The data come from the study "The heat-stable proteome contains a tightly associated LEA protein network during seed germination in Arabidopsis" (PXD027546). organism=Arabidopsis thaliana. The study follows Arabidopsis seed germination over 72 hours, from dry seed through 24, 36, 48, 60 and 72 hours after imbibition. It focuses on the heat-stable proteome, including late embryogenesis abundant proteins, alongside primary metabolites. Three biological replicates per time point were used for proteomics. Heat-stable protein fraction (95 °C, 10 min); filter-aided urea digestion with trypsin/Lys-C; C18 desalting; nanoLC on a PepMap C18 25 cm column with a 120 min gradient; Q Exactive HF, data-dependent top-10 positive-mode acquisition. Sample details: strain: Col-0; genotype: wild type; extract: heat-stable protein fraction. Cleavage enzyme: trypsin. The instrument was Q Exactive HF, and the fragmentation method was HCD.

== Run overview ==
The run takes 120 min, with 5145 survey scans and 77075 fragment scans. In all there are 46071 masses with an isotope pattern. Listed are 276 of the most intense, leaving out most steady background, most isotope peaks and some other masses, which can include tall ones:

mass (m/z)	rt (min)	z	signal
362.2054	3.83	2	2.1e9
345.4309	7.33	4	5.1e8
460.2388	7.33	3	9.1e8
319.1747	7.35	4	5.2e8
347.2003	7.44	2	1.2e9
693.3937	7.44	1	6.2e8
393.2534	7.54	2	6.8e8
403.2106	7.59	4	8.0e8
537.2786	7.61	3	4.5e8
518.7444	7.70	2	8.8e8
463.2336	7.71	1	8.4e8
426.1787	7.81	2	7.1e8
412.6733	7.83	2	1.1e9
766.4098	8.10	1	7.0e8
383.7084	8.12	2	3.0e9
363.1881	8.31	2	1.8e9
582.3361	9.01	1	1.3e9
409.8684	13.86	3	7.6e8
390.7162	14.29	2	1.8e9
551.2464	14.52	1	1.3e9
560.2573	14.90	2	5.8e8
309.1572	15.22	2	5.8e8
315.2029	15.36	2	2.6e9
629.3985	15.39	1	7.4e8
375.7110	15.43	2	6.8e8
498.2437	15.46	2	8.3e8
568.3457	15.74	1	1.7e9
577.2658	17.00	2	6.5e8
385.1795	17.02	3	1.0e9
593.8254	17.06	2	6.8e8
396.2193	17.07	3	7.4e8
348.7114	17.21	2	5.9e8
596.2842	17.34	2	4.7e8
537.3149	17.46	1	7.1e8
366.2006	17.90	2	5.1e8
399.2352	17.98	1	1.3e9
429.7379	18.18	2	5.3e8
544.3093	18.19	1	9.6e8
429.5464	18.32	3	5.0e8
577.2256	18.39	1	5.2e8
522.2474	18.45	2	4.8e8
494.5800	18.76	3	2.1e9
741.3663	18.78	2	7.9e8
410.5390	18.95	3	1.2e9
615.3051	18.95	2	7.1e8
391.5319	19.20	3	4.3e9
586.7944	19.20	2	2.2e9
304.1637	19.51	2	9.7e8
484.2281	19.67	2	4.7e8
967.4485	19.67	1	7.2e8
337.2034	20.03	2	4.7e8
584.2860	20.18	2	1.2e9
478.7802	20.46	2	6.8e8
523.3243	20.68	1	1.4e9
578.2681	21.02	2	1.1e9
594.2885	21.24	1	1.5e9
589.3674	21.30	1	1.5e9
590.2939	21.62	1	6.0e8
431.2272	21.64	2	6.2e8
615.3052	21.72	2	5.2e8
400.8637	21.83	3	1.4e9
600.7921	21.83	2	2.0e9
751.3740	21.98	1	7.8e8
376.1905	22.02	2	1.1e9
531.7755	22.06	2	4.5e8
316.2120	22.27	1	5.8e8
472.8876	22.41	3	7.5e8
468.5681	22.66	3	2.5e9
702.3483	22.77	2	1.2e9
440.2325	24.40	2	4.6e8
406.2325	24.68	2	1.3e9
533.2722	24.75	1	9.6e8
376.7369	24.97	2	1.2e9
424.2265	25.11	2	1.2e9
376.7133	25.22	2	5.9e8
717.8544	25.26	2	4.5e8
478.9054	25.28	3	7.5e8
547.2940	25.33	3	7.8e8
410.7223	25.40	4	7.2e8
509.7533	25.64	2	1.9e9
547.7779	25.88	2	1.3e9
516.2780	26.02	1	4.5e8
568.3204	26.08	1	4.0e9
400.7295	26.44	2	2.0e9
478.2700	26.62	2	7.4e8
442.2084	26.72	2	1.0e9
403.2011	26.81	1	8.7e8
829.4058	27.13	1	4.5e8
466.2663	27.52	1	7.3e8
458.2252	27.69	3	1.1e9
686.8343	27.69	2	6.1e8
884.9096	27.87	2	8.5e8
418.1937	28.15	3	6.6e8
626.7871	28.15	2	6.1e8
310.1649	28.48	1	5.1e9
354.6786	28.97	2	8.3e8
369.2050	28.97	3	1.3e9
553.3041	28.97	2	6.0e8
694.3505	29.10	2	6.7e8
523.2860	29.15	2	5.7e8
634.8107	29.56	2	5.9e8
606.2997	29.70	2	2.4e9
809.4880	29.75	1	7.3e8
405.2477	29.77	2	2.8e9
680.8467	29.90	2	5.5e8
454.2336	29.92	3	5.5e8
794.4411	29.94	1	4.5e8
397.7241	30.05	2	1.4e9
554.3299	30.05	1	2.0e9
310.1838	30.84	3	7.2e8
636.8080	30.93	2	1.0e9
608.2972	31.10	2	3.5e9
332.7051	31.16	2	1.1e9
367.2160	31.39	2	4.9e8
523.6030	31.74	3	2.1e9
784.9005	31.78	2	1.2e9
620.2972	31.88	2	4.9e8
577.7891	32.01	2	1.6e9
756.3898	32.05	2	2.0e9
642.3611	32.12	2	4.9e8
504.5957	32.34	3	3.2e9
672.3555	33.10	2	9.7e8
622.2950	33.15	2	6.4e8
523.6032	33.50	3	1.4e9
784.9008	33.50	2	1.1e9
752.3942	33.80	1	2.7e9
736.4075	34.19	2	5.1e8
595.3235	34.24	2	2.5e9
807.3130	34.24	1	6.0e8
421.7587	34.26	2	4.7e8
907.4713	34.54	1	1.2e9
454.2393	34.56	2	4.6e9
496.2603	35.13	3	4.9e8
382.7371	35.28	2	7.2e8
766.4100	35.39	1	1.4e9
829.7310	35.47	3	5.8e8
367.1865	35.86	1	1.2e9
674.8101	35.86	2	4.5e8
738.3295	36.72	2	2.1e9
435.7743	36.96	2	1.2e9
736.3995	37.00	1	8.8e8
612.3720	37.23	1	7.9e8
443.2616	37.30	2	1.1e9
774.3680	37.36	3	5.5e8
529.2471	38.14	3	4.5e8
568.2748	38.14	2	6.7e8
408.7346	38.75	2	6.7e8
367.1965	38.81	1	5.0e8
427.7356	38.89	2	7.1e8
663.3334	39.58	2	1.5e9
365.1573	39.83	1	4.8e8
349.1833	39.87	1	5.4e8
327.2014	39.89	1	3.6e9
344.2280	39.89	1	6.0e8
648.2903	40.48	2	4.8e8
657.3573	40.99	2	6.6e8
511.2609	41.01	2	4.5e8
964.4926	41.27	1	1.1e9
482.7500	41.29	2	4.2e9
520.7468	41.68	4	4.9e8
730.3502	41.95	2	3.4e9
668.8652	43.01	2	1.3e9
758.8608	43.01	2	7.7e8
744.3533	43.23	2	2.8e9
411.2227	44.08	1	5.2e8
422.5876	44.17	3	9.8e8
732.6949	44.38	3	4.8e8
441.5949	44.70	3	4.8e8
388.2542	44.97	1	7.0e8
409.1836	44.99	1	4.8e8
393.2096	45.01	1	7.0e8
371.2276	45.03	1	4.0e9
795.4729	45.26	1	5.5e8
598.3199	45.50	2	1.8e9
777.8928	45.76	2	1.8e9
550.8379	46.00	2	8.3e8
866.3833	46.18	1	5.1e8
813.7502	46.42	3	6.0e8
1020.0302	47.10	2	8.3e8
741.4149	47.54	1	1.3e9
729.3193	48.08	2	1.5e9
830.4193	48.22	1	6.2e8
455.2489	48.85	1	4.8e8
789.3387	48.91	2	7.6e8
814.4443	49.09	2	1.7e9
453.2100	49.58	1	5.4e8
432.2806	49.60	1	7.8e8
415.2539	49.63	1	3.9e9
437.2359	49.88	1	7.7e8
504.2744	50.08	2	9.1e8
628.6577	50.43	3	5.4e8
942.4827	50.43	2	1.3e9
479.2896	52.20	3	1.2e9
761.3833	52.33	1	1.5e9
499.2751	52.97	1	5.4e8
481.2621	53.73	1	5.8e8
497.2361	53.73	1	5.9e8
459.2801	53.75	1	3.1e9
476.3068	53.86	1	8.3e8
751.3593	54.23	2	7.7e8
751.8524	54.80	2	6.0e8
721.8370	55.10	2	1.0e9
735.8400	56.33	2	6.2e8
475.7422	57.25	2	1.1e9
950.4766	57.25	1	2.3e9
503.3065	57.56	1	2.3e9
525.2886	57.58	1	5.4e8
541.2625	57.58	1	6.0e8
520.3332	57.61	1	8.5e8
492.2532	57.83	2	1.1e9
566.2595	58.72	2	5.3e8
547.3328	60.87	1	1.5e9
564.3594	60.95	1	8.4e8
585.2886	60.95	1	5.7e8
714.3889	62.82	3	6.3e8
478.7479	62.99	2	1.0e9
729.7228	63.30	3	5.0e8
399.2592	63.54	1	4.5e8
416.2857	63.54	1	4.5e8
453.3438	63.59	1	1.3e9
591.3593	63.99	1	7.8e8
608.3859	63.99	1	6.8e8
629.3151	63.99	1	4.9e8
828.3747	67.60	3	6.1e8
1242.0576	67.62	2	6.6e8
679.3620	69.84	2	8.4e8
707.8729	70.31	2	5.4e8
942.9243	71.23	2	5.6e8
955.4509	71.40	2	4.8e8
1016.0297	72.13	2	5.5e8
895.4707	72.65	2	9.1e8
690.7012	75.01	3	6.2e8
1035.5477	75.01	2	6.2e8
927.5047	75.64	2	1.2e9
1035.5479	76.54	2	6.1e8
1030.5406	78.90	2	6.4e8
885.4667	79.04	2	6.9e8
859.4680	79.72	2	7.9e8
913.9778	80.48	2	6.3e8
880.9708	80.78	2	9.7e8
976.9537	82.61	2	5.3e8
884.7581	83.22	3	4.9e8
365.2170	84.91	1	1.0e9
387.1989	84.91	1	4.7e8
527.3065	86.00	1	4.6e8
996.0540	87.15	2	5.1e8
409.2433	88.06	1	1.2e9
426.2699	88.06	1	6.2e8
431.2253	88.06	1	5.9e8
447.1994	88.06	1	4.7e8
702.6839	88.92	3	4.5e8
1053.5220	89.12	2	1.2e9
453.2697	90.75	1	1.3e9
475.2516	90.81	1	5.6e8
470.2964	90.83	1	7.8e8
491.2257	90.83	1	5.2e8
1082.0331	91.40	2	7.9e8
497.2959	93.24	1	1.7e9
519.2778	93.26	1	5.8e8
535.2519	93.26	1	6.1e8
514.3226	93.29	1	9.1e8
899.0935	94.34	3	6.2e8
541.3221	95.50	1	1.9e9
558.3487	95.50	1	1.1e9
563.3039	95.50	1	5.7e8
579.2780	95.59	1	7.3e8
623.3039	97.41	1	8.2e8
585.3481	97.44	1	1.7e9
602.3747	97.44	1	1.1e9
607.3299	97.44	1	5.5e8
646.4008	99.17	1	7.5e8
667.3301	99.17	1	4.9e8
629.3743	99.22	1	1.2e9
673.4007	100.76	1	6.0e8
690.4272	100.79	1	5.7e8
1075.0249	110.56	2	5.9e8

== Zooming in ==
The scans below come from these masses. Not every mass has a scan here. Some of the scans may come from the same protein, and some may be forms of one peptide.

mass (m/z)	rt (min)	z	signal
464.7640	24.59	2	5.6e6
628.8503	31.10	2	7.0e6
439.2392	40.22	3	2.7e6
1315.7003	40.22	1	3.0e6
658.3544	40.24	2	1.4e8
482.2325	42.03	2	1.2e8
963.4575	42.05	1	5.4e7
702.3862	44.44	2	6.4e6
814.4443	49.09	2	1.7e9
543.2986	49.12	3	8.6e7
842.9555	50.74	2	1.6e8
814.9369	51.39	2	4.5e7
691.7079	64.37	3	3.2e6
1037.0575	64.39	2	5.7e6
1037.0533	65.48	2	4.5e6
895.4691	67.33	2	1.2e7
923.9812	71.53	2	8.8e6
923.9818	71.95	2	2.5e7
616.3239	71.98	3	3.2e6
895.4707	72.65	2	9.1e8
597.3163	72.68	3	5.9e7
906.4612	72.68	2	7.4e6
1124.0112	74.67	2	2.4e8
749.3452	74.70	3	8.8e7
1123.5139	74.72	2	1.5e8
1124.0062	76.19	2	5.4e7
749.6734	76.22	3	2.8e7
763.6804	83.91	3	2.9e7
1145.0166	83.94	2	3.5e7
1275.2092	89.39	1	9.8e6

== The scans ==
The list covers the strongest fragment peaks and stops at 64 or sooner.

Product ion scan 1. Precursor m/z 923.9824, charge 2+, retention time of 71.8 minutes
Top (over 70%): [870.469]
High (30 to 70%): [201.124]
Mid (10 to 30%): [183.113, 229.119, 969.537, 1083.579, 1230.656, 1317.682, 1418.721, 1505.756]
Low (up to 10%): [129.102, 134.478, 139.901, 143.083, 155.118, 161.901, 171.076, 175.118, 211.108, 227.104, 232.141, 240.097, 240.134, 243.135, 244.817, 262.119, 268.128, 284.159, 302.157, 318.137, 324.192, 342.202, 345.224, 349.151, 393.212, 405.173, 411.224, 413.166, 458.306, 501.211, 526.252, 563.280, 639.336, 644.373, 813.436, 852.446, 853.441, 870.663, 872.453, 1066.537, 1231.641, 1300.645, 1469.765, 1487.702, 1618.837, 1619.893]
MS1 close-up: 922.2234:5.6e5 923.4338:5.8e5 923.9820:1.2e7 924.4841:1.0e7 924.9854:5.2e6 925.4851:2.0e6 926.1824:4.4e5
Annotation: 175.118: y1 +R, 232.141: y2 +G, 345.224: y3 +L, 458.306: y4 +L, 644.373: y5 +E[Carbamidomethyl], 870.469: y7 +PE, 969.537: y8 +V, 1083.579: y9 +N, 1230.656: y10 +F, 1317.682: y11 +S, 1418.721: y12 +T, 1505.756: y13 +S, 1618.837: y14 +L, 229.119: b2 +EV, 342.202: b3 +L, 852.446: y7-H2O, 853.441: y7-NH3, 1300.645: y11-NH3, 211.108: b2-H2O, 324.192: b3-H2O, 411.224: b4-H2O, 201.124: a2, 227.104: internal PE, 262.119: internal FN, 349.151: internal SFN, 413.166: internal PEE[Carbamidomethyl], 526.252: internal PEE[Carbamidomethyl]L, 639.336: internal PEE[Carbamidomethyl]LL
Candidate: EVLSTSFNVPEE[Carbamidomethyl]LLGR - 0.85

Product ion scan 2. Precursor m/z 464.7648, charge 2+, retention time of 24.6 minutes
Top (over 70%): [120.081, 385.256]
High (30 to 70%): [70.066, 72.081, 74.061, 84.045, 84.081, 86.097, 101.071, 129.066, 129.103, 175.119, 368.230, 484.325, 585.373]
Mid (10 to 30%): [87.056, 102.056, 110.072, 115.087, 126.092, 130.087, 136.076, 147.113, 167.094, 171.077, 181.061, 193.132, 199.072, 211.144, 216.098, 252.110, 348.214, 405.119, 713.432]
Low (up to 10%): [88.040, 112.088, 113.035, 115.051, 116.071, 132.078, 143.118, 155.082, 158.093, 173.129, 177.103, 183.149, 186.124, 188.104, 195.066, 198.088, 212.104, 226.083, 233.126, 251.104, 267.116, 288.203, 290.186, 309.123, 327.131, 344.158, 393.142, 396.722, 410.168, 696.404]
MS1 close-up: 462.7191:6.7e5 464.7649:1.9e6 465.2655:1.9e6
Annotation: 175.119: y1 +R, 288.203: y2 +L, 385.256: y3 +P, 484.325: y4 +V, 585.373: y5 +T, 713.432: y6 +Q, 216.098: b2 +TN, 344.158: b3 +Q, 158.093: y1-NH3, 368.230: y3-NH3, 696.404: y6-NH3, 348.214: y6-H2O++, 198.088: b2-H2O, 199.072: b2-NH3, 327.131: b3-NH3, 74.061: a1, 188.104: a2, 183.149: internal PL-CO, 211.144: internal PL, 70.066: immonium P, 72.081: immonium V, 84.045: immonium Q-NH3, 86.097: immonium L/I, 87.056: immonium N, 101.071: immonium Q, 112.088: immonium R-NH3
Candidate: TNQTVPLR - 0.99

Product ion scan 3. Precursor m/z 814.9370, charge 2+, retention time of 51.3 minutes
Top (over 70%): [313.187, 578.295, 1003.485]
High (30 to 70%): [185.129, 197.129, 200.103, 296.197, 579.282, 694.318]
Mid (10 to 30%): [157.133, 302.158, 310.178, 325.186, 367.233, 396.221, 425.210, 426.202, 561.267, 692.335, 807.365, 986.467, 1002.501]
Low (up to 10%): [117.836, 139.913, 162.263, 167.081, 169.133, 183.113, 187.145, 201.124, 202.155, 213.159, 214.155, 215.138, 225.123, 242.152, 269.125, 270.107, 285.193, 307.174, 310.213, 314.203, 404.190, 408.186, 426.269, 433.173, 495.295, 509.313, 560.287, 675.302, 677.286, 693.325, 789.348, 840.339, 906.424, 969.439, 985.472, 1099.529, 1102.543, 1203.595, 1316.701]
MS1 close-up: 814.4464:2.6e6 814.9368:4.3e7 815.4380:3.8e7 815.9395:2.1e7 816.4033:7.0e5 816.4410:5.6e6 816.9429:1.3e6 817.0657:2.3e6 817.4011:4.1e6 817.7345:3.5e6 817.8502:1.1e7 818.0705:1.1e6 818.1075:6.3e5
Annotation: 310.178: y2 +YK, 578.295: y5 +PGN, 692.335: y6 +N, 807.365: y7 +N[Deamidated], 404.190: y7++, 906.424: y8 +V, 1003.485: y9 +P, 1102.543: y10 +V, 1203.595: y11 +T, 1316.701: y12 +I, 185.129: b2 +LA, 313.187: b3 +Q, 426.269: b4 +I, 561.267: y5-NH3, 675.302: y6-NH3, 986.467: y9-NH3, 509.313: b5-H2O, 157.133: a2, 285.193: a3, 169.133: internal VP-CO, 183.113: internal TV-H2O, 187.145: internal IT-CO, 197.129: internal VP, 200.103: internal AQ, 201.124: internal TV, 214.155: internal QI-CO, 215.138: internal IT, 242.152: internal QI, 269.125: internal NPG, 296.197: internal VPV, 426.202: internal PVN[Deamidated]N
Candidate: LAQITVPVN[Deamidated]NPGNYK - 0.65; or LAQITVPVNN[Deamidated]PGNYK - 0.25; or LAQITVPVNNPGN[Deamidated]YK - 0.05
The peaks do not settle the modification site.

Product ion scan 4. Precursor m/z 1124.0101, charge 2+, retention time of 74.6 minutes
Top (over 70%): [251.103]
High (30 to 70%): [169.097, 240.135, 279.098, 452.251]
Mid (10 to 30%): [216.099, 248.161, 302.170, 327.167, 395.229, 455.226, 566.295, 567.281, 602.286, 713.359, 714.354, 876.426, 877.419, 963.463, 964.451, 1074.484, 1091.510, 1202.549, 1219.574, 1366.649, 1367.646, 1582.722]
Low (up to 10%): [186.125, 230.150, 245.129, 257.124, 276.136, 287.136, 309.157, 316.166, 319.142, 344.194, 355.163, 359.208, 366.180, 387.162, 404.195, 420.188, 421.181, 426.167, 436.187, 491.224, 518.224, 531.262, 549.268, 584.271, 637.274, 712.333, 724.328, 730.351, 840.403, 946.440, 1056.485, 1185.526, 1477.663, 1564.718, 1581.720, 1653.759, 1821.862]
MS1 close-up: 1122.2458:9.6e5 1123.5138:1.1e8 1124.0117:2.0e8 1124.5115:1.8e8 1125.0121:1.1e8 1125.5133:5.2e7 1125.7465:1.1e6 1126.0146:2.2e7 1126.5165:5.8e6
Annotation: 248.161: y2 +TK, 395.229: y3 +F, 452.251: y4 +G, 566.295: y5 +N, 713.359: y6 +F, 876.426: y7 +Y, 963.463: y8 +S, 1091.510: y9 +Q, 1219.574: y10 +Q, 1366.649: y11 +F, 1582.722: y13 +SQ[Deamidated], 1653.759: y14 +A, 1821.862: y16 +PA, 279.098: b2 +DY, 426.167: b3 +F, 230.150: y2-H2O, 549.268: y5-NH3, 946.440: y8-NH3, 1074.484: y9-NH3, 1202.549: y10-NH3, 1477.663: y12-H2O, 1564.718: y13-H2O, 251.103: a2, 169.097: internal PA, 216.099: internal QS, 240.135: internal PAA, 245.129: internal FP, 257.124: internal QQ, 276.136: internal FQ, 316.166: internal FPA, 319.142: internal FNG, 327.167: internal PAAS, 404.195: internal FQQ, 420.188: internal NGFT, 491.224: internal FQQS, 1367.646: y11 isotope
Candidate: DYFPAASQ[Deamidated]FQQSYFNGFTK - 0.95

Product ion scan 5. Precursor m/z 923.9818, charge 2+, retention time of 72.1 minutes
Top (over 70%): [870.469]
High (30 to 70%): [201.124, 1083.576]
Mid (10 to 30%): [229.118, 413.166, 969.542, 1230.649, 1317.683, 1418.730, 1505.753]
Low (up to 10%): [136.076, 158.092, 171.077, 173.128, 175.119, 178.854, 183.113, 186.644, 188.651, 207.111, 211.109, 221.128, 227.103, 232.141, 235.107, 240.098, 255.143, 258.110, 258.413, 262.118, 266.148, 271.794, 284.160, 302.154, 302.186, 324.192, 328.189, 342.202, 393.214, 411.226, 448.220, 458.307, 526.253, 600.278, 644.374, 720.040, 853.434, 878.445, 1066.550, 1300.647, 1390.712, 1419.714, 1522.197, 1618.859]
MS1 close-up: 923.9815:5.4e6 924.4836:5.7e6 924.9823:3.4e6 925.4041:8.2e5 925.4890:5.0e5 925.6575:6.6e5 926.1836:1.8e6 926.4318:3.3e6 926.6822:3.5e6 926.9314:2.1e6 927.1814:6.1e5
Same precursor as scan 1 and at about the same time. Shared peaks include that scan's y7, y8, y9, y10, y11, y12, y13 and y14.
Annotation: 175.119: y1 +R, 232.141: y2 +G, 458.307: y4 +LL, 644.374: y5 +E[Carbamidomethyl], 870.469: y7 +PE, 969.542: y8 +V, 1083.576: y9 +N, 1230.649: y10 +F, 1317.683: y11 +S, 1418.730: y12 +T, 1505.753: y13 +S, 1618.859: y14 +L, 229.118: b2 +EV, 342.202: b3 +L, 158.092: y1-NH3, 1066.550: y9-NH3, 1300.647: y11-NH3, 211.109: b2-H2O, 324.192: b3-H2O, 411.226: b4-H2O, 201.124: a2, 207.111: internal SF-CO, 227.103: internal PE, 235.107: internal SF, 262.118: internal FN, 413.166: internal PEE[Carbamidomethyl], 448.220: internal SFNV, 526.253: internal PEE[Carbamidomethyl]L
Candidate: EVLSTSFNVPEE[Carbamidomethyl]LLGR - 0.85

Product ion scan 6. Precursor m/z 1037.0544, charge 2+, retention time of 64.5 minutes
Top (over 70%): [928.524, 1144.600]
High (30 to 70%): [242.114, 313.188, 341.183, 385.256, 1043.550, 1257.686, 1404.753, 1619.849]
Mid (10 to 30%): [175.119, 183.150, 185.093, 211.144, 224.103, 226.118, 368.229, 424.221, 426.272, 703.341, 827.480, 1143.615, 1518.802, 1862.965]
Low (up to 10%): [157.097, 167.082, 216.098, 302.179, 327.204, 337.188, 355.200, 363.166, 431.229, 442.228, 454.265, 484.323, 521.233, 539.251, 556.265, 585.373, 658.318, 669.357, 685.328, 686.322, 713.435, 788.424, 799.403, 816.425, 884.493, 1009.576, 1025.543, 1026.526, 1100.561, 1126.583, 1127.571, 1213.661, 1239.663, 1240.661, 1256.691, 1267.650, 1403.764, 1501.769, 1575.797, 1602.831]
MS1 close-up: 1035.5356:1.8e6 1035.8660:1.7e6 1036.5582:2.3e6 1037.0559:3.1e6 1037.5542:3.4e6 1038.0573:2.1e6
Compared with scan 2, this peptide measures about 1144.58 Da heavier. Shared peaks include that scan's y1, y3, y4, y5 and y6.
Annotation: 175.119: y1 +R, 385.256: y3 +PL, 484.323: y4 +V, 585.373: y5 +T, 713.435: y6 +Q, 827.480: y7 +N, 928.524: y8 +T, 1043.550: y9 +N[Deamidated], 1144.600: y10 +T, 1257.686: y11 +I, 1404.753: y12 +F, 1518.802: y13 +N, 1619.849: y14 +T, 1862.965: y17 +SGV, 211.144: b2 +IP, 355.200: b4 +SG, 454.265: b5 +V, 669.357: b7 +TN, 816.425: b8 +F, 368.229: y3-NH3, 1025.543: y9-H2O, 1026.526: y9-NH3, 1126.583: y10-H2O, 1239.663: y11-H2O, 1240.661: y11-NH3, 1501.769: y13-NH3, 1602.831: y14-NH3, 337.188: b4-H2O, 799.403: b8-NH3, 1127.571: b11-H2O, 183.150: a2, 327.204: a4, 426.272: a5, 157.097: internal GV, 167.082: internal PS-H2O, 185.093: internal PS, 216.098: internal TN, 224.103: internal PSG-H2O, 242.114: internal PSG, 341.183: internal PSGV, 363.166: internal TNF, 442.228: internal PSGVT
Candidate: IPSGVTNFITN[Deamidated]TNQTVPLR - 0.99

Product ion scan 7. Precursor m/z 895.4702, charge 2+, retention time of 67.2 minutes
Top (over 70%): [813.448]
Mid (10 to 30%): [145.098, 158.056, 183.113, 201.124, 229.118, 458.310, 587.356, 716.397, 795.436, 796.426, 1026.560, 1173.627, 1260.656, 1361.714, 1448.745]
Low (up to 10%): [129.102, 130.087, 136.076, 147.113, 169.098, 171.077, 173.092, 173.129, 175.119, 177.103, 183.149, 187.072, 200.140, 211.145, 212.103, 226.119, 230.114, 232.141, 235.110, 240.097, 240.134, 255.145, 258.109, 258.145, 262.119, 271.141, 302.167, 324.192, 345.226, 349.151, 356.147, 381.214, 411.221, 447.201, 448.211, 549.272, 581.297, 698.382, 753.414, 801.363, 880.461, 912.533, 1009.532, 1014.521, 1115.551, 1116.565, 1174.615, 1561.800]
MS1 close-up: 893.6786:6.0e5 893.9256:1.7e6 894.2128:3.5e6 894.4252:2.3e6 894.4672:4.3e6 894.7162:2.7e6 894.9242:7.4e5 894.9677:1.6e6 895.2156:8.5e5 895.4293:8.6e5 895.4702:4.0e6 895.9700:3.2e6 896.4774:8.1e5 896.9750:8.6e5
Compared with scan 5, the neutral mass is about 57.02 Da lighter. Shared peaks include scan 5's b2, y1, y2 and y4. Shifted by that mass: that scan's y5 to 587.356, y7 to 813.448, y9 to 1026.560, y10 to 1173.627, y11 to 1260.656.
Annotation: 175.119: y1 +R, 232.141: y2 +G, 345.226: y3 +L, 458.310: y4 +L, 587.356: y5 +E, 716.397: y6 +E, 813.448: y7 +P, 1026.560: y9 +NV, 1173.627: y10 +F, 1260.656: y11 +S, 1361.714: y12 +T, 1448.745: y13 +S, 229.118: b2 +EV, 698.382: y6-H2O, 795.436: y7-H2O, 796.426: y7-NH3, 1009.532: y9-NH3, 324.192: b3-H2O, 411.221: b4-H2O, 201.124: a2, 235.110: internal SF, 262.119: internal FN, 349.151: internal SFN, 356.147: internal PEE
Candidate: EVLSTSFNVPEELLGR - 0.99

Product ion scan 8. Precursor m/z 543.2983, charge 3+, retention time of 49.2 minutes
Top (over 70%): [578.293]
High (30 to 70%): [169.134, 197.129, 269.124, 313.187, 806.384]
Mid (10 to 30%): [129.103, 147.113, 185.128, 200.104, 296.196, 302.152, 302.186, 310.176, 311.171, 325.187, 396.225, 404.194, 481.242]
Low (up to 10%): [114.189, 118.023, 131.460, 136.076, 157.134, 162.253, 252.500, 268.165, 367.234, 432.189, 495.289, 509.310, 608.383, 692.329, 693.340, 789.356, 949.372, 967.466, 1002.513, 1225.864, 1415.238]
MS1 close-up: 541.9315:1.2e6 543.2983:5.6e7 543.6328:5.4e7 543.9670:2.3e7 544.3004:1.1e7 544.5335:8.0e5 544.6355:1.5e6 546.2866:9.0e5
Annotation: 147.113: y1 +K, 310.176: y2 +Y, 481.242: y4 +GN, 578.293: y5 +P, 692.329: y6 +N, 806.384: y7 +N, 1002.513: y9 +PV, 185.128: b2 +LA, 313.187: b3 +Q, 129.103: y1-H2O, 789.356: y7-NH3, 509.310: b5-H2O, 608.383: b6-H2O, 157.134: a2, 169.134: internal VP-CO, 197.129: internal VP, 200.104: internal AQ, 269.124: internal NPG, 296.196: internal VPV, 311.171: internal PVN, 432.189: internal PGNY, 136.076: immonium Y
Candidate: LAQITVPVNNPGNYK - 0.99

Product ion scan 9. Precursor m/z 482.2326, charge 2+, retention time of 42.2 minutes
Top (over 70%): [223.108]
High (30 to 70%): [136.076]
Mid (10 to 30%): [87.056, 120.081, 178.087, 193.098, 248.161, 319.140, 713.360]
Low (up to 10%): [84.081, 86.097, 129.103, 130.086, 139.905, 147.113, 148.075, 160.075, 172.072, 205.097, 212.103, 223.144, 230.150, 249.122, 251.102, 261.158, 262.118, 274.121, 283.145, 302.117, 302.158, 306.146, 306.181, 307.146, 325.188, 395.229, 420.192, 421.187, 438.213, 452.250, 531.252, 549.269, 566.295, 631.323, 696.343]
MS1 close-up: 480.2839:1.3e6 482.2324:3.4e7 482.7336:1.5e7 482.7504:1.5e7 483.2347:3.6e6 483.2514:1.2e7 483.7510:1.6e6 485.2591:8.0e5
Against scan 4, this peptide measures about 1283.55 Da lighter. Shared peaks include scan 4's y2, y3, y4, y5 and y6.
Annotation: 147.113: y1 +K, 248.161: y2 +T, 395.229: y3 +F, 452.250: y4 +G, 566.295: y5 +N, 713.360: y6 +F, 251.102: b2 +SY, 129.103: y1-H2O, 130.086: y1-NH3, 230.150: y2-H2O, 549.269: y5-NH3, 696.343: y6-NH3, 223.108: a2, 172.072: internal NG, 205.097: internal GF, 249.122: internal FT, 262.118: internal FN, 306.146: internal GFT, 319.140: internal FNG, 84.081: immonium K-NH3, 87.056: immonium N, 120.081: immonium F, 136.076: immonium Y
Candidate: SYFNGFTK - 0.99

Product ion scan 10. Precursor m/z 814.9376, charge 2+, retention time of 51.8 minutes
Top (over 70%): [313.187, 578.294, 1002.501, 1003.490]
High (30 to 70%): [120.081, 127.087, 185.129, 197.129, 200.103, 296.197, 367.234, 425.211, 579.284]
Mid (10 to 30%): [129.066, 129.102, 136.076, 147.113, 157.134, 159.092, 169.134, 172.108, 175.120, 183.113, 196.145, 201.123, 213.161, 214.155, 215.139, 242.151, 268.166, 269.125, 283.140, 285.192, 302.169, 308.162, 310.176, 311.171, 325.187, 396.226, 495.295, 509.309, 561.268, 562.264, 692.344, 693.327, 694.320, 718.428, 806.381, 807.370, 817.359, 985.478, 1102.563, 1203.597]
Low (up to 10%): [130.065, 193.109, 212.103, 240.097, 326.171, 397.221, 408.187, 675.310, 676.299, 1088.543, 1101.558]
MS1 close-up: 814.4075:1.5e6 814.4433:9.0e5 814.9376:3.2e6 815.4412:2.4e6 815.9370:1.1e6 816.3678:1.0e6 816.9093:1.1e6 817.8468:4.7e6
Compared with scan 8, the neutral mass is about 0.99 Da heavier. Recurring here: scan 8's b2, b3, y1 and y2. Moved by the same mass: that scan's y5 to 579.284, y6 to 693.327, y7 to 807.370, y9 to 1003.490.
Annotation: 147.113: y1 +K, 310.176: y2 +Y, 425.211: y3 +N[Deamidated], 579.284: y5 +PG, 693.327: y6 +N, 807.370: y7 +N, 1003.490: y9 +PV, 1102.563: y10 +V, 1203.597: y11 +T, 185.129: b2 +LA, 313.187: b3 +Q, 129.102: y1-H2O, 562.264: y5-NH3, 676.299: y6-NH3, 509.309: b5-H2O, 157.134: a2, 285.192: a3, 269.125: internal NPG, 296.197: internal VPV, 311.171: internal PVN, 136.076: immonium Y
Candidate: LAQITVPVNNPGN[Deamidated]YK - 0.65; or LAQITVPVNN[Deamidated]PGNYK - 0.15; or LAQITVPVN[Deamidated]NPGNYK - 0.15
The peaks do not settle the modification site.

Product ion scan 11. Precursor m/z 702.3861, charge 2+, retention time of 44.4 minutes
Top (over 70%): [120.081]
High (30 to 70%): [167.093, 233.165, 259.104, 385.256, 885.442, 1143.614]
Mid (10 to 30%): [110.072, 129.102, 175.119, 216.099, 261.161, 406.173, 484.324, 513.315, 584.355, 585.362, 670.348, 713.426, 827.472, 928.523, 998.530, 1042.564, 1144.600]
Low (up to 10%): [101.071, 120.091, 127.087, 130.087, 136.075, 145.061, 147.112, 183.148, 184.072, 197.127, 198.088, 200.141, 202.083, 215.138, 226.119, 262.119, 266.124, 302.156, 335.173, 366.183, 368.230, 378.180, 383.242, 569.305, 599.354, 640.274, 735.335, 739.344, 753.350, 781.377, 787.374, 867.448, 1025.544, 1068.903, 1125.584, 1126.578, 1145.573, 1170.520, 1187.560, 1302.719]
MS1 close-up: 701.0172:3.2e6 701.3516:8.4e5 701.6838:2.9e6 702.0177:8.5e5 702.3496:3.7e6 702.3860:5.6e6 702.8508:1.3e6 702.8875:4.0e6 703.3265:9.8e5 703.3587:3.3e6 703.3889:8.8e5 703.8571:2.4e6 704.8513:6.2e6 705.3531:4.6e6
Relative to scan 2, the neutral mass is about 475.24 Da heavier. Recurring here: that scan's y1, y3, y4 and y6.
Annotation: 175.119: y1 +R, 385.256: y3 +PL, 484.324: y4 +V, 713.426: y6 +QT, 827.472: y7 +N, 928.523: y8 +T, 1042.564: y9 +N, 1143.614: y10 +T, 261.161: b2 +FI, 368.230: y3-NH3, 1025.544: y9-NH3, 1126.578: y10-NH3, 233.165: a2, 197.127: internal VP, 198.088: internal TN-H2O, 215.138: internal IT, 216.099: internal TN, 101.071: immonium Q, 120.081: immonium F
Candidate: FITNTNQTVPLR - 0.99

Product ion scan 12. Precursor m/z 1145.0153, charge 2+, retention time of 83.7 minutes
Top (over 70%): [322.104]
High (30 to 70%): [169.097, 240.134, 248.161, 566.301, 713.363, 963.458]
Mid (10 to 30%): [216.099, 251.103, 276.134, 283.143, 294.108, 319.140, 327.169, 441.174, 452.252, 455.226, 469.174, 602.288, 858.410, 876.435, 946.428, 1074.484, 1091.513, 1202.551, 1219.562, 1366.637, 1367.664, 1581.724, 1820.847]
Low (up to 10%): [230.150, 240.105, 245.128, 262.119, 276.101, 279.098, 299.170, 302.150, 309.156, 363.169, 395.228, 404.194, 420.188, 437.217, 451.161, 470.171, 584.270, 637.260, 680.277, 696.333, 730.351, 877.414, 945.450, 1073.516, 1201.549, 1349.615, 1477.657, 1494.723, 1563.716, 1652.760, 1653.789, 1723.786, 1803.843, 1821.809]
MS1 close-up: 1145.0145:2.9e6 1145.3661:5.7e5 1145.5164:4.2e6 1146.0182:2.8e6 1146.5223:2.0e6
Against scan 4, the neutral mass is about 42.01 Da heavier. Recurring here: scan 4's y4, y5, y6, y7, y8, y9, y10 and y11.
Annotation: 248.161: y2 +TK, 395.228: y3 +F, 452.252: y4 +G, 566.301: y5 +N, 713.363: y6 +F, 876.435: y7 +Y, 963.458: y8 +S, 1091.513: y9 +Q, 1219.562: y10 +Q, 1366.637: y11 +F, 1494.723: y12 +Q, 1581.724: y13 +S, 1652.760: y14 +A, 1723.786: y15 +A, 1820.847: y16 +P, 322.104: b2 +[Carbamyl]-DY, 469.174: b3 +F, 637.260: b5 +PA, 230.150: y2-H2O, 696.333: y6-NH3, 858.410: y7-H2O, 945.450: y8-H2O, 946.428: y8-NH3, 1073.516: y9-H2O, 1074.484: y9-NH3, 1201.549: y10-H2O, 1202.551: y10-NH3, 1349.615: y11-NH3, 1477.657: y12-NH3, 1563.716: y13-H2O, 1803.843: y16-NH3, 451.161: b3-H2O, 294.108: a2, 441.174: a3, 169.097: internal PA, 216.099: internal SQ, 240.134: internal PAA, 245.128: internal FP, 251.103: internal SY, 262.119: internal FN, 276.134: internal QF, 319.140: internal FNG, 327.169: internal PAAS, 363.169: internal SQF, 404.194: internal QFQ, 420.188: internal NGFT, 455.226: internal PAASQ, 602.288: internal PAASQF
Candidate: [Carbamyl]-DYFPAASQFQQSYFNGFTK - 0.85

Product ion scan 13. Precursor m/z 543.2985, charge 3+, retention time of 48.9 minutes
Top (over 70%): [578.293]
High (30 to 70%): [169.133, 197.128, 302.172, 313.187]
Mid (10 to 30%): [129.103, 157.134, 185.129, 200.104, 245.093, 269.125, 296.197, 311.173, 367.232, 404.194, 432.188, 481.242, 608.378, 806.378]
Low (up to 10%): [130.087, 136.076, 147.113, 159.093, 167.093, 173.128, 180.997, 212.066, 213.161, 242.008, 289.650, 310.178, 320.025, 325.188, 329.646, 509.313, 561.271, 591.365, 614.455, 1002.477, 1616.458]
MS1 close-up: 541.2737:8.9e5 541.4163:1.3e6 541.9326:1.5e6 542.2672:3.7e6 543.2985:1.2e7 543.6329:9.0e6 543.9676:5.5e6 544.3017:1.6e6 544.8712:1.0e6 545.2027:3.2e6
The same precursor as scan 8 and at about the same time. The peaks in common include scan 8's b2, b3, y1, y2, y4, y5 and y7.
Annotation: 147.113: y1 +K, 310.178: y2 +Y, 481.242: y4 +GN, 578.293: y5 +P, 289.650: y5++, 806.378: y7 +NN, 185.129: b2 +LA, 313.187: b3 +Q, 129.103: y1-H2O, 130.087: y1-NH3, 561.271: y5-NH3, 509.313: b5-H2O, 608.378: b6-H2O, 157.134: a2, 169.133: internal VP-CO, 197.128: internal VP, 200.104: internal AQ, 269.125: internal NPG, 296.197: internal VPV, 311.173: internal PVN, 432.188: internal PGNY, 136.076: immonium Y
Candidate: LAQITVPVNNPGNYK - 0.99

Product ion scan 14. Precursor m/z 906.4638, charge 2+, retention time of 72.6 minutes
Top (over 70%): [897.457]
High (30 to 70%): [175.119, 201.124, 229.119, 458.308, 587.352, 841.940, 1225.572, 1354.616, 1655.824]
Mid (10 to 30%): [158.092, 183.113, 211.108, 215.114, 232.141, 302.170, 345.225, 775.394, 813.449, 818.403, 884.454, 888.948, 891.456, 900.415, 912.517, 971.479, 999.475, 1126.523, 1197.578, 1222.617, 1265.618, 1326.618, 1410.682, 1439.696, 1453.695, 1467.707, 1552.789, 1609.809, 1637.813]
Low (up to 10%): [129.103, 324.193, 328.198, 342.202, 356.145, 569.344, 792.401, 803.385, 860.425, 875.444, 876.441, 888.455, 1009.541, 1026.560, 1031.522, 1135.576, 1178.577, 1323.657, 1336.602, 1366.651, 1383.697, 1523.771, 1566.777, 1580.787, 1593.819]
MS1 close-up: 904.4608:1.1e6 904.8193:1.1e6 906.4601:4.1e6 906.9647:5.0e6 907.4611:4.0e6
Annotation: -
Candidate: unassigned

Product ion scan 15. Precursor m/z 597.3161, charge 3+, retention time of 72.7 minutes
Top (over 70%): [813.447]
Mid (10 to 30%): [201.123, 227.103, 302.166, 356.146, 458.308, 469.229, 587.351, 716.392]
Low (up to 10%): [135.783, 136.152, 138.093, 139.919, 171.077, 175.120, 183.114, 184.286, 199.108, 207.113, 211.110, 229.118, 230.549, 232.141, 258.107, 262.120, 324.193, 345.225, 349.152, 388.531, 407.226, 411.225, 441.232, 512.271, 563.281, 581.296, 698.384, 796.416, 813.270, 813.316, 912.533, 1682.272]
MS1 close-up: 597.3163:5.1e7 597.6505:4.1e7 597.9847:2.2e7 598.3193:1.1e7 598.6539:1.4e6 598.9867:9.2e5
The same neutral mass as scan 7, in a different charge state, but 6 min later. Recurring here: scan 7's b2, y1, y2, y3, y4, y5, y6 and y7.
Annotation: 175.120: y1 +R, 232.141: y2 +G, 345.225: y3 +L, 458.308: y4 +L, 587.351: y5 +E, 716.392: y6 +E, 813.447: y7 +P, 407.226: y7++, 229.118: b2 +EV, 698.384: y6-H2O, 796.416: y7-NH3, 211.110: b2-H2O, 324.193: b3-H2O, 411.225: b4-H2O, 512.271: b5-H2O, 201.123: a2, 199.108: internal PE-CO, 227.103: internal PE, 262.120: internal FN, 349.152: internal SFN, 356.146: internal PEE, 469.229: internal PEEL
Candidate: EVLSTSFNVPEELLGR - 0.99

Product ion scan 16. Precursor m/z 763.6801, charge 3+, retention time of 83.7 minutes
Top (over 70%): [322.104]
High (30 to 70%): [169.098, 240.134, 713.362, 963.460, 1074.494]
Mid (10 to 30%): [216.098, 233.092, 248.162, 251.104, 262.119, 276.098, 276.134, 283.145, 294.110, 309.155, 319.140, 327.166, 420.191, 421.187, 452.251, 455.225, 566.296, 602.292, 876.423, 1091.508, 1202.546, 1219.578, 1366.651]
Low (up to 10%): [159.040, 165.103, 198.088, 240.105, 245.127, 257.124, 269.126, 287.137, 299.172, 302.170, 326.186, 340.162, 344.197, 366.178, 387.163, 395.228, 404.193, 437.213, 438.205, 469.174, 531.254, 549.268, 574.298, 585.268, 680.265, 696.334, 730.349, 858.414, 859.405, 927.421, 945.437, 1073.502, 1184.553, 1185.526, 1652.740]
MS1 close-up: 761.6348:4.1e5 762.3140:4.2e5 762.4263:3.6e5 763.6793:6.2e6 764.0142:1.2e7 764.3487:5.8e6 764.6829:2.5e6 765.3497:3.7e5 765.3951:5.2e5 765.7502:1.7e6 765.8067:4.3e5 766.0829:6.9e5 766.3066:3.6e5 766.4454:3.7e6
Same neutral mass as scan 12, at another charge and at about the same time. Recurring here: scan 12's y4, y5, y6, y7, y8, y9, y10 and y11.
Annotation: 248.162: y2 +TK, 395.228: y3 +F, 452.251: y4 +G, 566.296: y5 +N, 713.362: y6 +F, 876.423: y7 +Y, 963.460: y8 +S, 1091.508: y9 +Q, 1219.578: y10 +Q, 1366.651: y11 +F, 159.040: b1 +[Carbamyl]-D, 322.104: b2 +Y, 469.174: b3 +F, 549.268: y5-NH3, 696.334: y6-NH3, 858.414: y7-H2O, 859.405: y7-NH3, 945.437: y8-H2O, 1073.502: y9-H2O, 1074.494: y9-NH3, 1202.546: y10-NH3, 294.110: a2, 169.098: internal PA, 198.088: internal SQ-H2O, 216.098: internal SQ, 233.092: internal SY-H2O, 240.134: internal PAA, 245.127: internal FP, 251.104: internal SY, 257.124: internal QQ, 262.119: internal FN, 269.126: internal ASQ-H2O, 276.134: internal QF, 287.137: internal ASQ, 319.140: internal FNG, 327.166: internal PAAS, 404.193: internal QFQ, 420.191: internal NGFT, 455.225: internal PAASQ, 602.292: internal PAASQF
Candidate: [Carbamyl]-DYFPAASQFQQSYFNGFTK - 0.90

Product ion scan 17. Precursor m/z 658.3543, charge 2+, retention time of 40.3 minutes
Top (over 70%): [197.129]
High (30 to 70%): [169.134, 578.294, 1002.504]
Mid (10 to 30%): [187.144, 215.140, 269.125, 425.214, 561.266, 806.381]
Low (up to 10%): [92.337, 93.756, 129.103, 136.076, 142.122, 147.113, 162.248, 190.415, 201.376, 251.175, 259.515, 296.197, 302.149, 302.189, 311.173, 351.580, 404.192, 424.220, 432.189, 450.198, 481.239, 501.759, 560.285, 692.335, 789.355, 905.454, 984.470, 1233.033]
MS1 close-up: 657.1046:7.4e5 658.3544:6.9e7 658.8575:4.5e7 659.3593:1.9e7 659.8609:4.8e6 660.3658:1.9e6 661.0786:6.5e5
Against scan 8, this peptide measures about 312.18 Da lighter. Recurring here: scan 8's y1, y4, y5, y6, y7 and y9.
Annotation: 147.113: y1 +K, 424.220: y3 +NY, 481.239: y4 +G, 578.294: y5 +P, 692.335: y6 +N, 806.381: y7 +N, 905.454: y8 +V, 1002.504: y9 +P, 501.759: y9++, 215.140: b2 +IT, 129.103: y1-H2O, 561.266: y5-NH3, 789.355: y7-NH3, 197.129: b2-H2O, 296.197: b3-H2O, 187.144: a2, 269.125: internal NPG, 311.173: internal PVN, 425.214: internal PVNN, 432.189: internal PGNY, 136.076: immonium Y
Candidate: ITVPVNNPGNYK - 0.99

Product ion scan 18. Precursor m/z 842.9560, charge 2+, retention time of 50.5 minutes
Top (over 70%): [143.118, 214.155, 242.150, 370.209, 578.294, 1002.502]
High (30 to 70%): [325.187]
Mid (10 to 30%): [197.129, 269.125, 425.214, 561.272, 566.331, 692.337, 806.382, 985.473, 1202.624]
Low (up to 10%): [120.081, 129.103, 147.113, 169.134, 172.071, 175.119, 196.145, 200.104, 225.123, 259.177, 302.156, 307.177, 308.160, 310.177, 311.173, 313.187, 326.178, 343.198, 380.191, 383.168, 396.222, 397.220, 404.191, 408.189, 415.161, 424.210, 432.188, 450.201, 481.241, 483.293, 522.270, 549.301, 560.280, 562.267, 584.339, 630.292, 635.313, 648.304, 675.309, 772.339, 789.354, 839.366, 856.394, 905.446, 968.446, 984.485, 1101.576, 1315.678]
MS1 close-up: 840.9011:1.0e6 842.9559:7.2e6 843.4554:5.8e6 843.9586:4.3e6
Against scan 13, this peptide measures about 57.02 Da heavier. The peaks in common include scan 13's y1, y2, y4, y5 and y7. Moved by the same mass: that scan's b2 to 242.150, b3 to 370.209.
Annotation: 147.113: y1 +K, 310.177: y2 +Y, 481.241: y4 +GN, 578.294: y5 +P, 692.337: y6 +N, 806.382: y7 +N, 905.446: y8 +V, 1002.502: y9 +P, 1101.576: y10 +V, 1202.624: y11 +T, 242.150: b2 +[Carbamidomethyl]-LA, 370.209: b3 +Q, 483.293: b4 +I, 584.339: b5 +T, 129.103: y1-H2O, 561.272: y5-NH3, 675.309: y6-NH3, 789.354: y7-NH3, 985.473: y9-NH3, 566.331: b5-H2O, 143.118: a1, 214.155: a2, 169.134: internal VP-CO, 172.071: internal GN, 197.129: internal VP, 200.104: internal AQ, 269.125: internal NPG, 311.173: internal PVN, 313.187: internal AQI, 325.187: internal QIT-H2O, 343.198: internal QIT, 383.168: internal NNPG, 425.214: internal PVNN, 432.188: internal PGNY, 522.270: internal PVNNP
Candidate: [Carbamidomethyl]-LAQITVPVNNPGNYK - 0.75

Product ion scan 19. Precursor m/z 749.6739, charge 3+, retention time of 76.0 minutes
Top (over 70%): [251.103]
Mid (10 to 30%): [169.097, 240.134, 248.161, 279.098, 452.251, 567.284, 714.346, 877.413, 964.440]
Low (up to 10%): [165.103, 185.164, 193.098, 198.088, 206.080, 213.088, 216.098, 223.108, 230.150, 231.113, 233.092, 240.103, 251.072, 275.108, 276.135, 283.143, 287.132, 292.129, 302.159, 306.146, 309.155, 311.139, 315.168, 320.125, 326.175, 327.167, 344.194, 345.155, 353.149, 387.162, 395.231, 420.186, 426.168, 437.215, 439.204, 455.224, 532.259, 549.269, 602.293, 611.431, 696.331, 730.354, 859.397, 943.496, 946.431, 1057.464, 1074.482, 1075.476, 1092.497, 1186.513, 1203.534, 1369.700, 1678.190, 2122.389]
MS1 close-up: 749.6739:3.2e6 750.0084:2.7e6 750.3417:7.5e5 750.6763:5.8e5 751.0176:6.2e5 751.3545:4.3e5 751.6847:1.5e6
Same neutral mass as scan 4, in a different charge state. A modification may sit on another residue here, which would move the fragments between the two sites. Shared peaks include that scan's b2, b3, y2, y3 and y4.
Annotation: 248.161: y2 +TK, 395.231: y3 +F, 452.251: y4 +G, 567.284: y5 +N[Deamidated], 714.346: y6 +F, 877.413: y7 +Y, 439.204: y7++, 964.440: y8 +S, 1092.497: y9 +Q, 279.098: b2 +DY, 426.168: b3 +F, 230.150: y2-H2O, 549.269: y5-H2O, 696.331: y6-H2O, 859.397: y7-H2O, 946.431: y8-H2O, 1074.482: y9-H2O, 1075.476: y9-NH3, 1203.534: y10-NH3, 251.103: a2, 169.097: internal PA, 198.088: internal SQ-H2O, 216.098: internal SQ, 240.134: internal PAA, 276.135: internal QF, 283.143: internal YF-CO, 306.146: internal GFT, 311.139: internal YF, 320.125: internal FN[Deamidated]G, 327.167: internal PAAS, 455.224: internal PAASQ, 602.293: internal PAASQF
Candidate: DYFPAASQFQQSYFN[Deamidated]GFTK - 0.99

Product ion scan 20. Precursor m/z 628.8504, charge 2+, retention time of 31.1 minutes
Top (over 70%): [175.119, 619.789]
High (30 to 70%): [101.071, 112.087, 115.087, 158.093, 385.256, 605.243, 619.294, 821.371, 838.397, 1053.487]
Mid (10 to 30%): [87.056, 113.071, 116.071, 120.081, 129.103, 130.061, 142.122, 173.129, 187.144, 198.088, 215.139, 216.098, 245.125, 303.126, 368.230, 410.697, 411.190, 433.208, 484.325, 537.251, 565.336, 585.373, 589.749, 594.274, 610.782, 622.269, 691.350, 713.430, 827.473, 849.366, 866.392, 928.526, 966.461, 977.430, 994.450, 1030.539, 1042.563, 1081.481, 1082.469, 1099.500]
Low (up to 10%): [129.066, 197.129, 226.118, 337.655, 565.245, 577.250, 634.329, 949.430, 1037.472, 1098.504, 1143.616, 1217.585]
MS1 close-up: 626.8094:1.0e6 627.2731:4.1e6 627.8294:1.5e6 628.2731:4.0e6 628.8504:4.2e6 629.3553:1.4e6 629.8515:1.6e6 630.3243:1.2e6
Relative to scan 11, this peptide measures about 147.07 Da lighter. Recurring here: scan 11's y1, y3, y4, y6, y7, y8, y9 and y10.
Annotation: 175.119: y1 +R, 385.256: y3 +PL, 484.325: y4 +V, 585.373: y5 +T, 713.430: y6 +Q, 827.473: y7 +N, 928.526: y8 +T, 1042.563: y9 +N, 1143.616: y10 +T, 215.139: b2 +IT, 158.093: y1-NH3, 368.230: y3-NH3, 197.129: b2-H2O, 187.144: a2, 87.056: immonium N, 101.071: immonium Q, 112.087: immonium R-NH3
Candidate: ITNTNQTVPLR - 0.99

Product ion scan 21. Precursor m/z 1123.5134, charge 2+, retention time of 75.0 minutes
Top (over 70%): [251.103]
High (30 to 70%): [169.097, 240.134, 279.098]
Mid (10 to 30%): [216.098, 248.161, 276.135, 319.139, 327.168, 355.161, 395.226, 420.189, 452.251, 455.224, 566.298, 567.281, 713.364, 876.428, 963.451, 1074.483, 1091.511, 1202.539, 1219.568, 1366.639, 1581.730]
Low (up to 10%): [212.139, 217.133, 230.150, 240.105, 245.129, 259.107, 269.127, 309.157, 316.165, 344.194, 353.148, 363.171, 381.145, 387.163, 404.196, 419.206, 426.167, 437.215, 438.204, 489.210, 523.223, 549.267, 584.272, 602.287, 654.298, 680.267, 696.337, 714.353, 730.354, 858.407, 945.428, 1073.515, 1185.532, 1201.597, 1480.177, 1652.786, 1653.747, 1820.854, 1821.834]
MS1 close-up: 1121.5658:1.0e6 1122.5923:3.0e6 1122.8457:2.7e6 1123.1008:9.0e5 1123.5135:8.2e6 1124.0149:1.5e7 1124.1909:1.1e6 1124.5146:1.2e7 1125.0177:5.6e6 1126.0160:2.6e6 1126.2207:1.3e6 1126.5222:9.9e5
Relative to scan 19, the neutral mass is about 0.99 Da lighter. Recurring here: that scan's b2, b3, y2, y3 and y4. Moved by the same mass: scan 19's y5 to 566.298, y6 to 713.364, y7 to 876.428, y8 to 963.451, y9 to 1091.511.
Annotation: 248.161: y2 +TK, 395.226: y3 +F, 452.251: y4 +G, 566.298: y5 +N, 713.364: y6 +F, 876.428: y7 +Y, 963.451: y8 +S, 1091.511: y9 +Q, 1219.568: y10 +Q, 1366.639: y11 +F, 1581.730: y13 +SQ, 1652.786: y14 +A, 1820.854: y16 +PA, 279.098: b2 +DY, 426.167: b3 +F, 523.223: b4 +P, 230.150: y2-H2O, 549.267: y5-NH3, 696.337: y6-NH3, 858.407: y7-H2O, 1073.515: y9-H2O, 1074.483: y9-NH3, 1202.539: y10-NH3, 251.103: a2, 169.097: internal PA, 216.098: internal SQ, 217.133: internal FP-CO, 240.134: internal PAA, 245.129: internal FP, 276.135: internal QF, 316.165: internal FPA, 319.139: internal FNG, 327.168: internal PAAS, 404.196: internal QFQ, 420.189: internal NGFT, 455.224: internal PAASQ
Candidate: DYFPAASQFQQSYFNGFTK - 0.99

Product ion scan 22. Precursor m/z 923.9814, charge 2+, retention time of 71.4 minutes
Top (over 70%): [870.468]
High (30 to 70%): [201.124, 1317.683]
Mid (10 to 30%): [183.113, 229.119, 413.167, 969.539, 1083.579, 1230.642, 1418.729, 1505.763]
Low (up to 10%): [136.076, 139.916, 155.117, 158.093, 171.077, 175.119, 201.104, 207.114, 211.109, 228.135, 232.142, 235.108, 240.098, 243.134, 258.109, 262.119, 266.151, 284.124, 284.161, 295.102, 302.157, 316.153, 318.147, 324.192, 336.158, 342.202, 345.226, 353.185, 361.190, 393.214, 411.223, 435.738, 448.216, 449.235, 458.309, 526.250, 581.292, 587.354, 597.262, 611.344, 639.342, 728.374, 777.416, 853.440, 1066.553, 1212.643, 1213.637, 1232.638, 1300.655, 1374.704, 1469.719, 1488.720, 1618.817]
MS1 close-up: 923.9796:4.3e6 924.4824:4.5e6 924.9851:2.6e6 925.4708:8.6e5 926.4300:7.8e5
The same precursor as scan 5. A modification may sit on another residue here, which would move the fragments between the two sites. The peaks in common include that scan's y4, y7, y8, y9, y10, y11, y12 and y13.
Annotation: 175.119: y1 +R, 232.142: y2 +G, 345.226: y3 +L, 458.309: y4 +L, 587.354: y5 +E, 870.468: y7 +PE[Carbamidomethyl], 969.539: y8 +V, 1083.579: y9 +N, 1230.642: y10 +F, 1317.683: y11 +S, 1418.729: y12 +T, 1505.763: y13 +S, 229.119: b2 +EV, 342.202: b3 +L, 158.093: y1-NH3, 853.440: y7-NH3, 1066.553: y9-NH3, 1212.643: y10-H2O, 1300.655: y11-NH3, 211.109: b2-H2O, 324.192: b3-H2O, 411.223: b4-H2O, 201.124: a2, 207.114: internal SF-CO, 235.108: internal SF, 243.134: internal EL, 262.119: internal FN, 284.124: internal PE[Carbamidomethyl], 318.147: internal TSF-H2O, 336.158: internal TSF, 361.190: internal FNV, 413.167: internal PE[Carbamidomethyl]E, 526.250: internal PE[Carbamidomethyl]EL, 1213.637: y10-H2O isotope
Candidate: EVLSTSFNVPE[Carbamidomethyl]ELLGR - 0.70

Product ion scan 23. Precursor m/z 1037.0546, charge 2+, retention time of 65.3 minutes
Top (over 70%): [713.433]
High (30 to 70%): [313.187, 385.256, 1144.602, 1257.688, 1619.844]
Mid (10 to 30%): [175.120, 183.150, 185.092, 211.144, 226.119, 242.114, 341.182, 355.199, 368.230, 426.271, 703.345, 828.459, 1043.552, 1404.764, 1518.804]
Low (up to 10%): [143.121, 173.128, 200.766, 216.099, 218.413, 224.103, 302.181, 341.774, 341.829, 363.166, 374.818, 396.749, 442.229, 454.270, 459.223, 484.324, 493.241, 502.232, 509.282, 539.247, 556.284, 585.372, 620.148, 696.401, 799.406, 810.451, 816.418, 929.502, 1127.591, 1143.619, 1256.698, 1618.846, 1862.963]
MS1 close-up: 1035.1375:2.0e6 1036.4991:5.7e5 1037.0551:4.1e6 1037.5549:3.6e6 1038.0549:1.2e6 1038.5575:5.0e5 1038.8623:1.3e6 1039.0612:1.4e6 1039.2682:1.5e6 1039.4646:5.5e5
Same precursor as scan 6. A modification may sit on another residue here, which would move the fragments between the two sites. The peaks in common include that scan's y5, y6, y9, y11, y12, y13, y14 and y17.
Annotation: 175.120: y1 +R, 385.256: y3 +PL, 484.324: y4 +V, 585.372: y5 +T, 713.433: y6 +Q, 828.459: y7 +N[Deamidated], 1043.552: y9 +NT, 1257.688: y11 +IT, 1404.764: y12 +F, 1518.804: y13 +N, 1619.844: y14 +T, 1862.963: y17 +SGV, 211.144: b2 +IP, 355.199: b4 +SG, 454.270: b5 +V, 816.418: b8 +TNF, 929.502: b9 +I, 1144.602: b11 +TN, 368.230: y3-NH3, 696.401: y6-NH3, 810.451: y7-H2O, 799.406: b8-NH3, 1127.591: b11-NH3, 183.150: a2, 426.271: a5, 185.092: internal PS, 216.099: internal TN, 224.103: internal PSG-H2O, 242.114: internal PSG, 341.182: internal PSGV, 363.166: internal TNF, 442.229: internal PSGVT
Candidate: IPSGVTNFITNTN[Deamidated]QTVPLR - 0.98

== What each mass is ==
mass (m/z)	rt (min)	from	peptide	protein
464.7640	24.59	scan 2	TNQTVPLR	PAP85
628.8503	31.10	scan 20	ITNTNQTVPLR	PAP85
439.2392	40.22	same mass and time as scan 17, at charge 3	ITVPVNNPGNYK	PAP85
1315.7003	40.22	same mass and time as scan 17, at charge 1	ITVPVNNPGNYK	PAP85
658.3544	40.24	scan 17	ITVPVNNPGNYK	PAP85
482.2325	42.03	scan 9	SYFNGFTK	PAP85
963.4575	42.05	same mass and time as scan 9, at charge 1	SYFNGFTK	PAP85
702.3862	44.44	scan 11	FITNTNQTVPLR	PAP85
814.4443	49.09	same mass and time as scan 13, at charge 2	LAQITVPVNNPGNYK	PAP85
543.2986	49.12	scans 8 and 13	LAQITVPVNNPGNYK	PAP85
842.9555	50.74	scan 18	[Carbamidomethyl]-LAQITVPVNNPGNYK (uncertain)	PAP85, if the peptide is right
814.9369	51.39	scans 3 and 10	LAQITVPVNNPGN[Deamidated]YK (site uncertain)	PAP85
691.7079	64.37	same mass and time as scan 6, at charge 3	IPSGVTNFITN[Deamidated]TNQTVPLR	PAP85
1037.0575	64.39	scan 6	IPSGVTNFITN[Deamidated]TNQTVPLR	PAP85
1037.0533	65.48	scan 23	IPSGVTNFITNTN[Deamidated]QTVPLR	PAP85
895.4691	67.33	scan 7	EVLSTSFNVPEELLGR	PAP85
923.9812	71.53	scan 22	EVLSTSFNVPE[Carbamidomethyl]ELLGR (uncertain)	PAP85, if the peptide is right
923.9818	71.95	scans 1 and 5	EVLSTSFNVPEE[Carbamidomethyl]LLGR	PAP85
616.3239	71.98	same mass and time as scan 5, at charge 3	EVLSTSFNVPEE[Carbamidomethyl]LLGR	PAP85
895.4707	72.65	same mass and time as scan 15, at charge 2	EVLSTSFNVPEELLGR	PAP85
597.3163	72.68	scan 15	EVLSTSFNVPEELLGR	PAP85
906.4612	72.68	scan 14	unlabelled	-
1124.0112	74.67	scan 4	DYFPAASQ[Deamidated]FQQSYFNGFTK	PAP85
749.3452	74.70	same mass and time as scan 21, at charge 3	DYFPAASQFQQSYFNGFTK	PAP85
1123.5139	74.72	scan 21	DYFPAASQFQQSYFNGFTK	PAP85
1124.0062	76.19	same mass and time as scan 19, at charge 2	DYFPAASQFQQSYFN[Deamidated]GFTK	PAP85
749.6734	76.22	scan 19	DYFPAASQFQQSYFN[Deamidated]GFTK	PAP85
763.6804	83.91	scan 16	[Carbamyl]-DYFPAASQFQQSYFNGFTK	PAP85
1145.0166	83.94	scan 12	[Carbamyl]-DYFPAASQFQQSYFNGFTK	PAP85
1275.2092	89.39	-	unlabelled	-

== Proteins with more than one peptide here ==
- Scans 1, 2, 3, 4, 5, 6, 7, 8, 9, 10, 11, 12, 13, 15, 16, 17, 19, 20, 21 and 23: 9 peptides of Vicilin-like seed storage protein At3g22640 (PAP85, Q9LUJ7). These scans cover residues 156-224 of its 486 residues. Scans 18 and 22 may belong here too.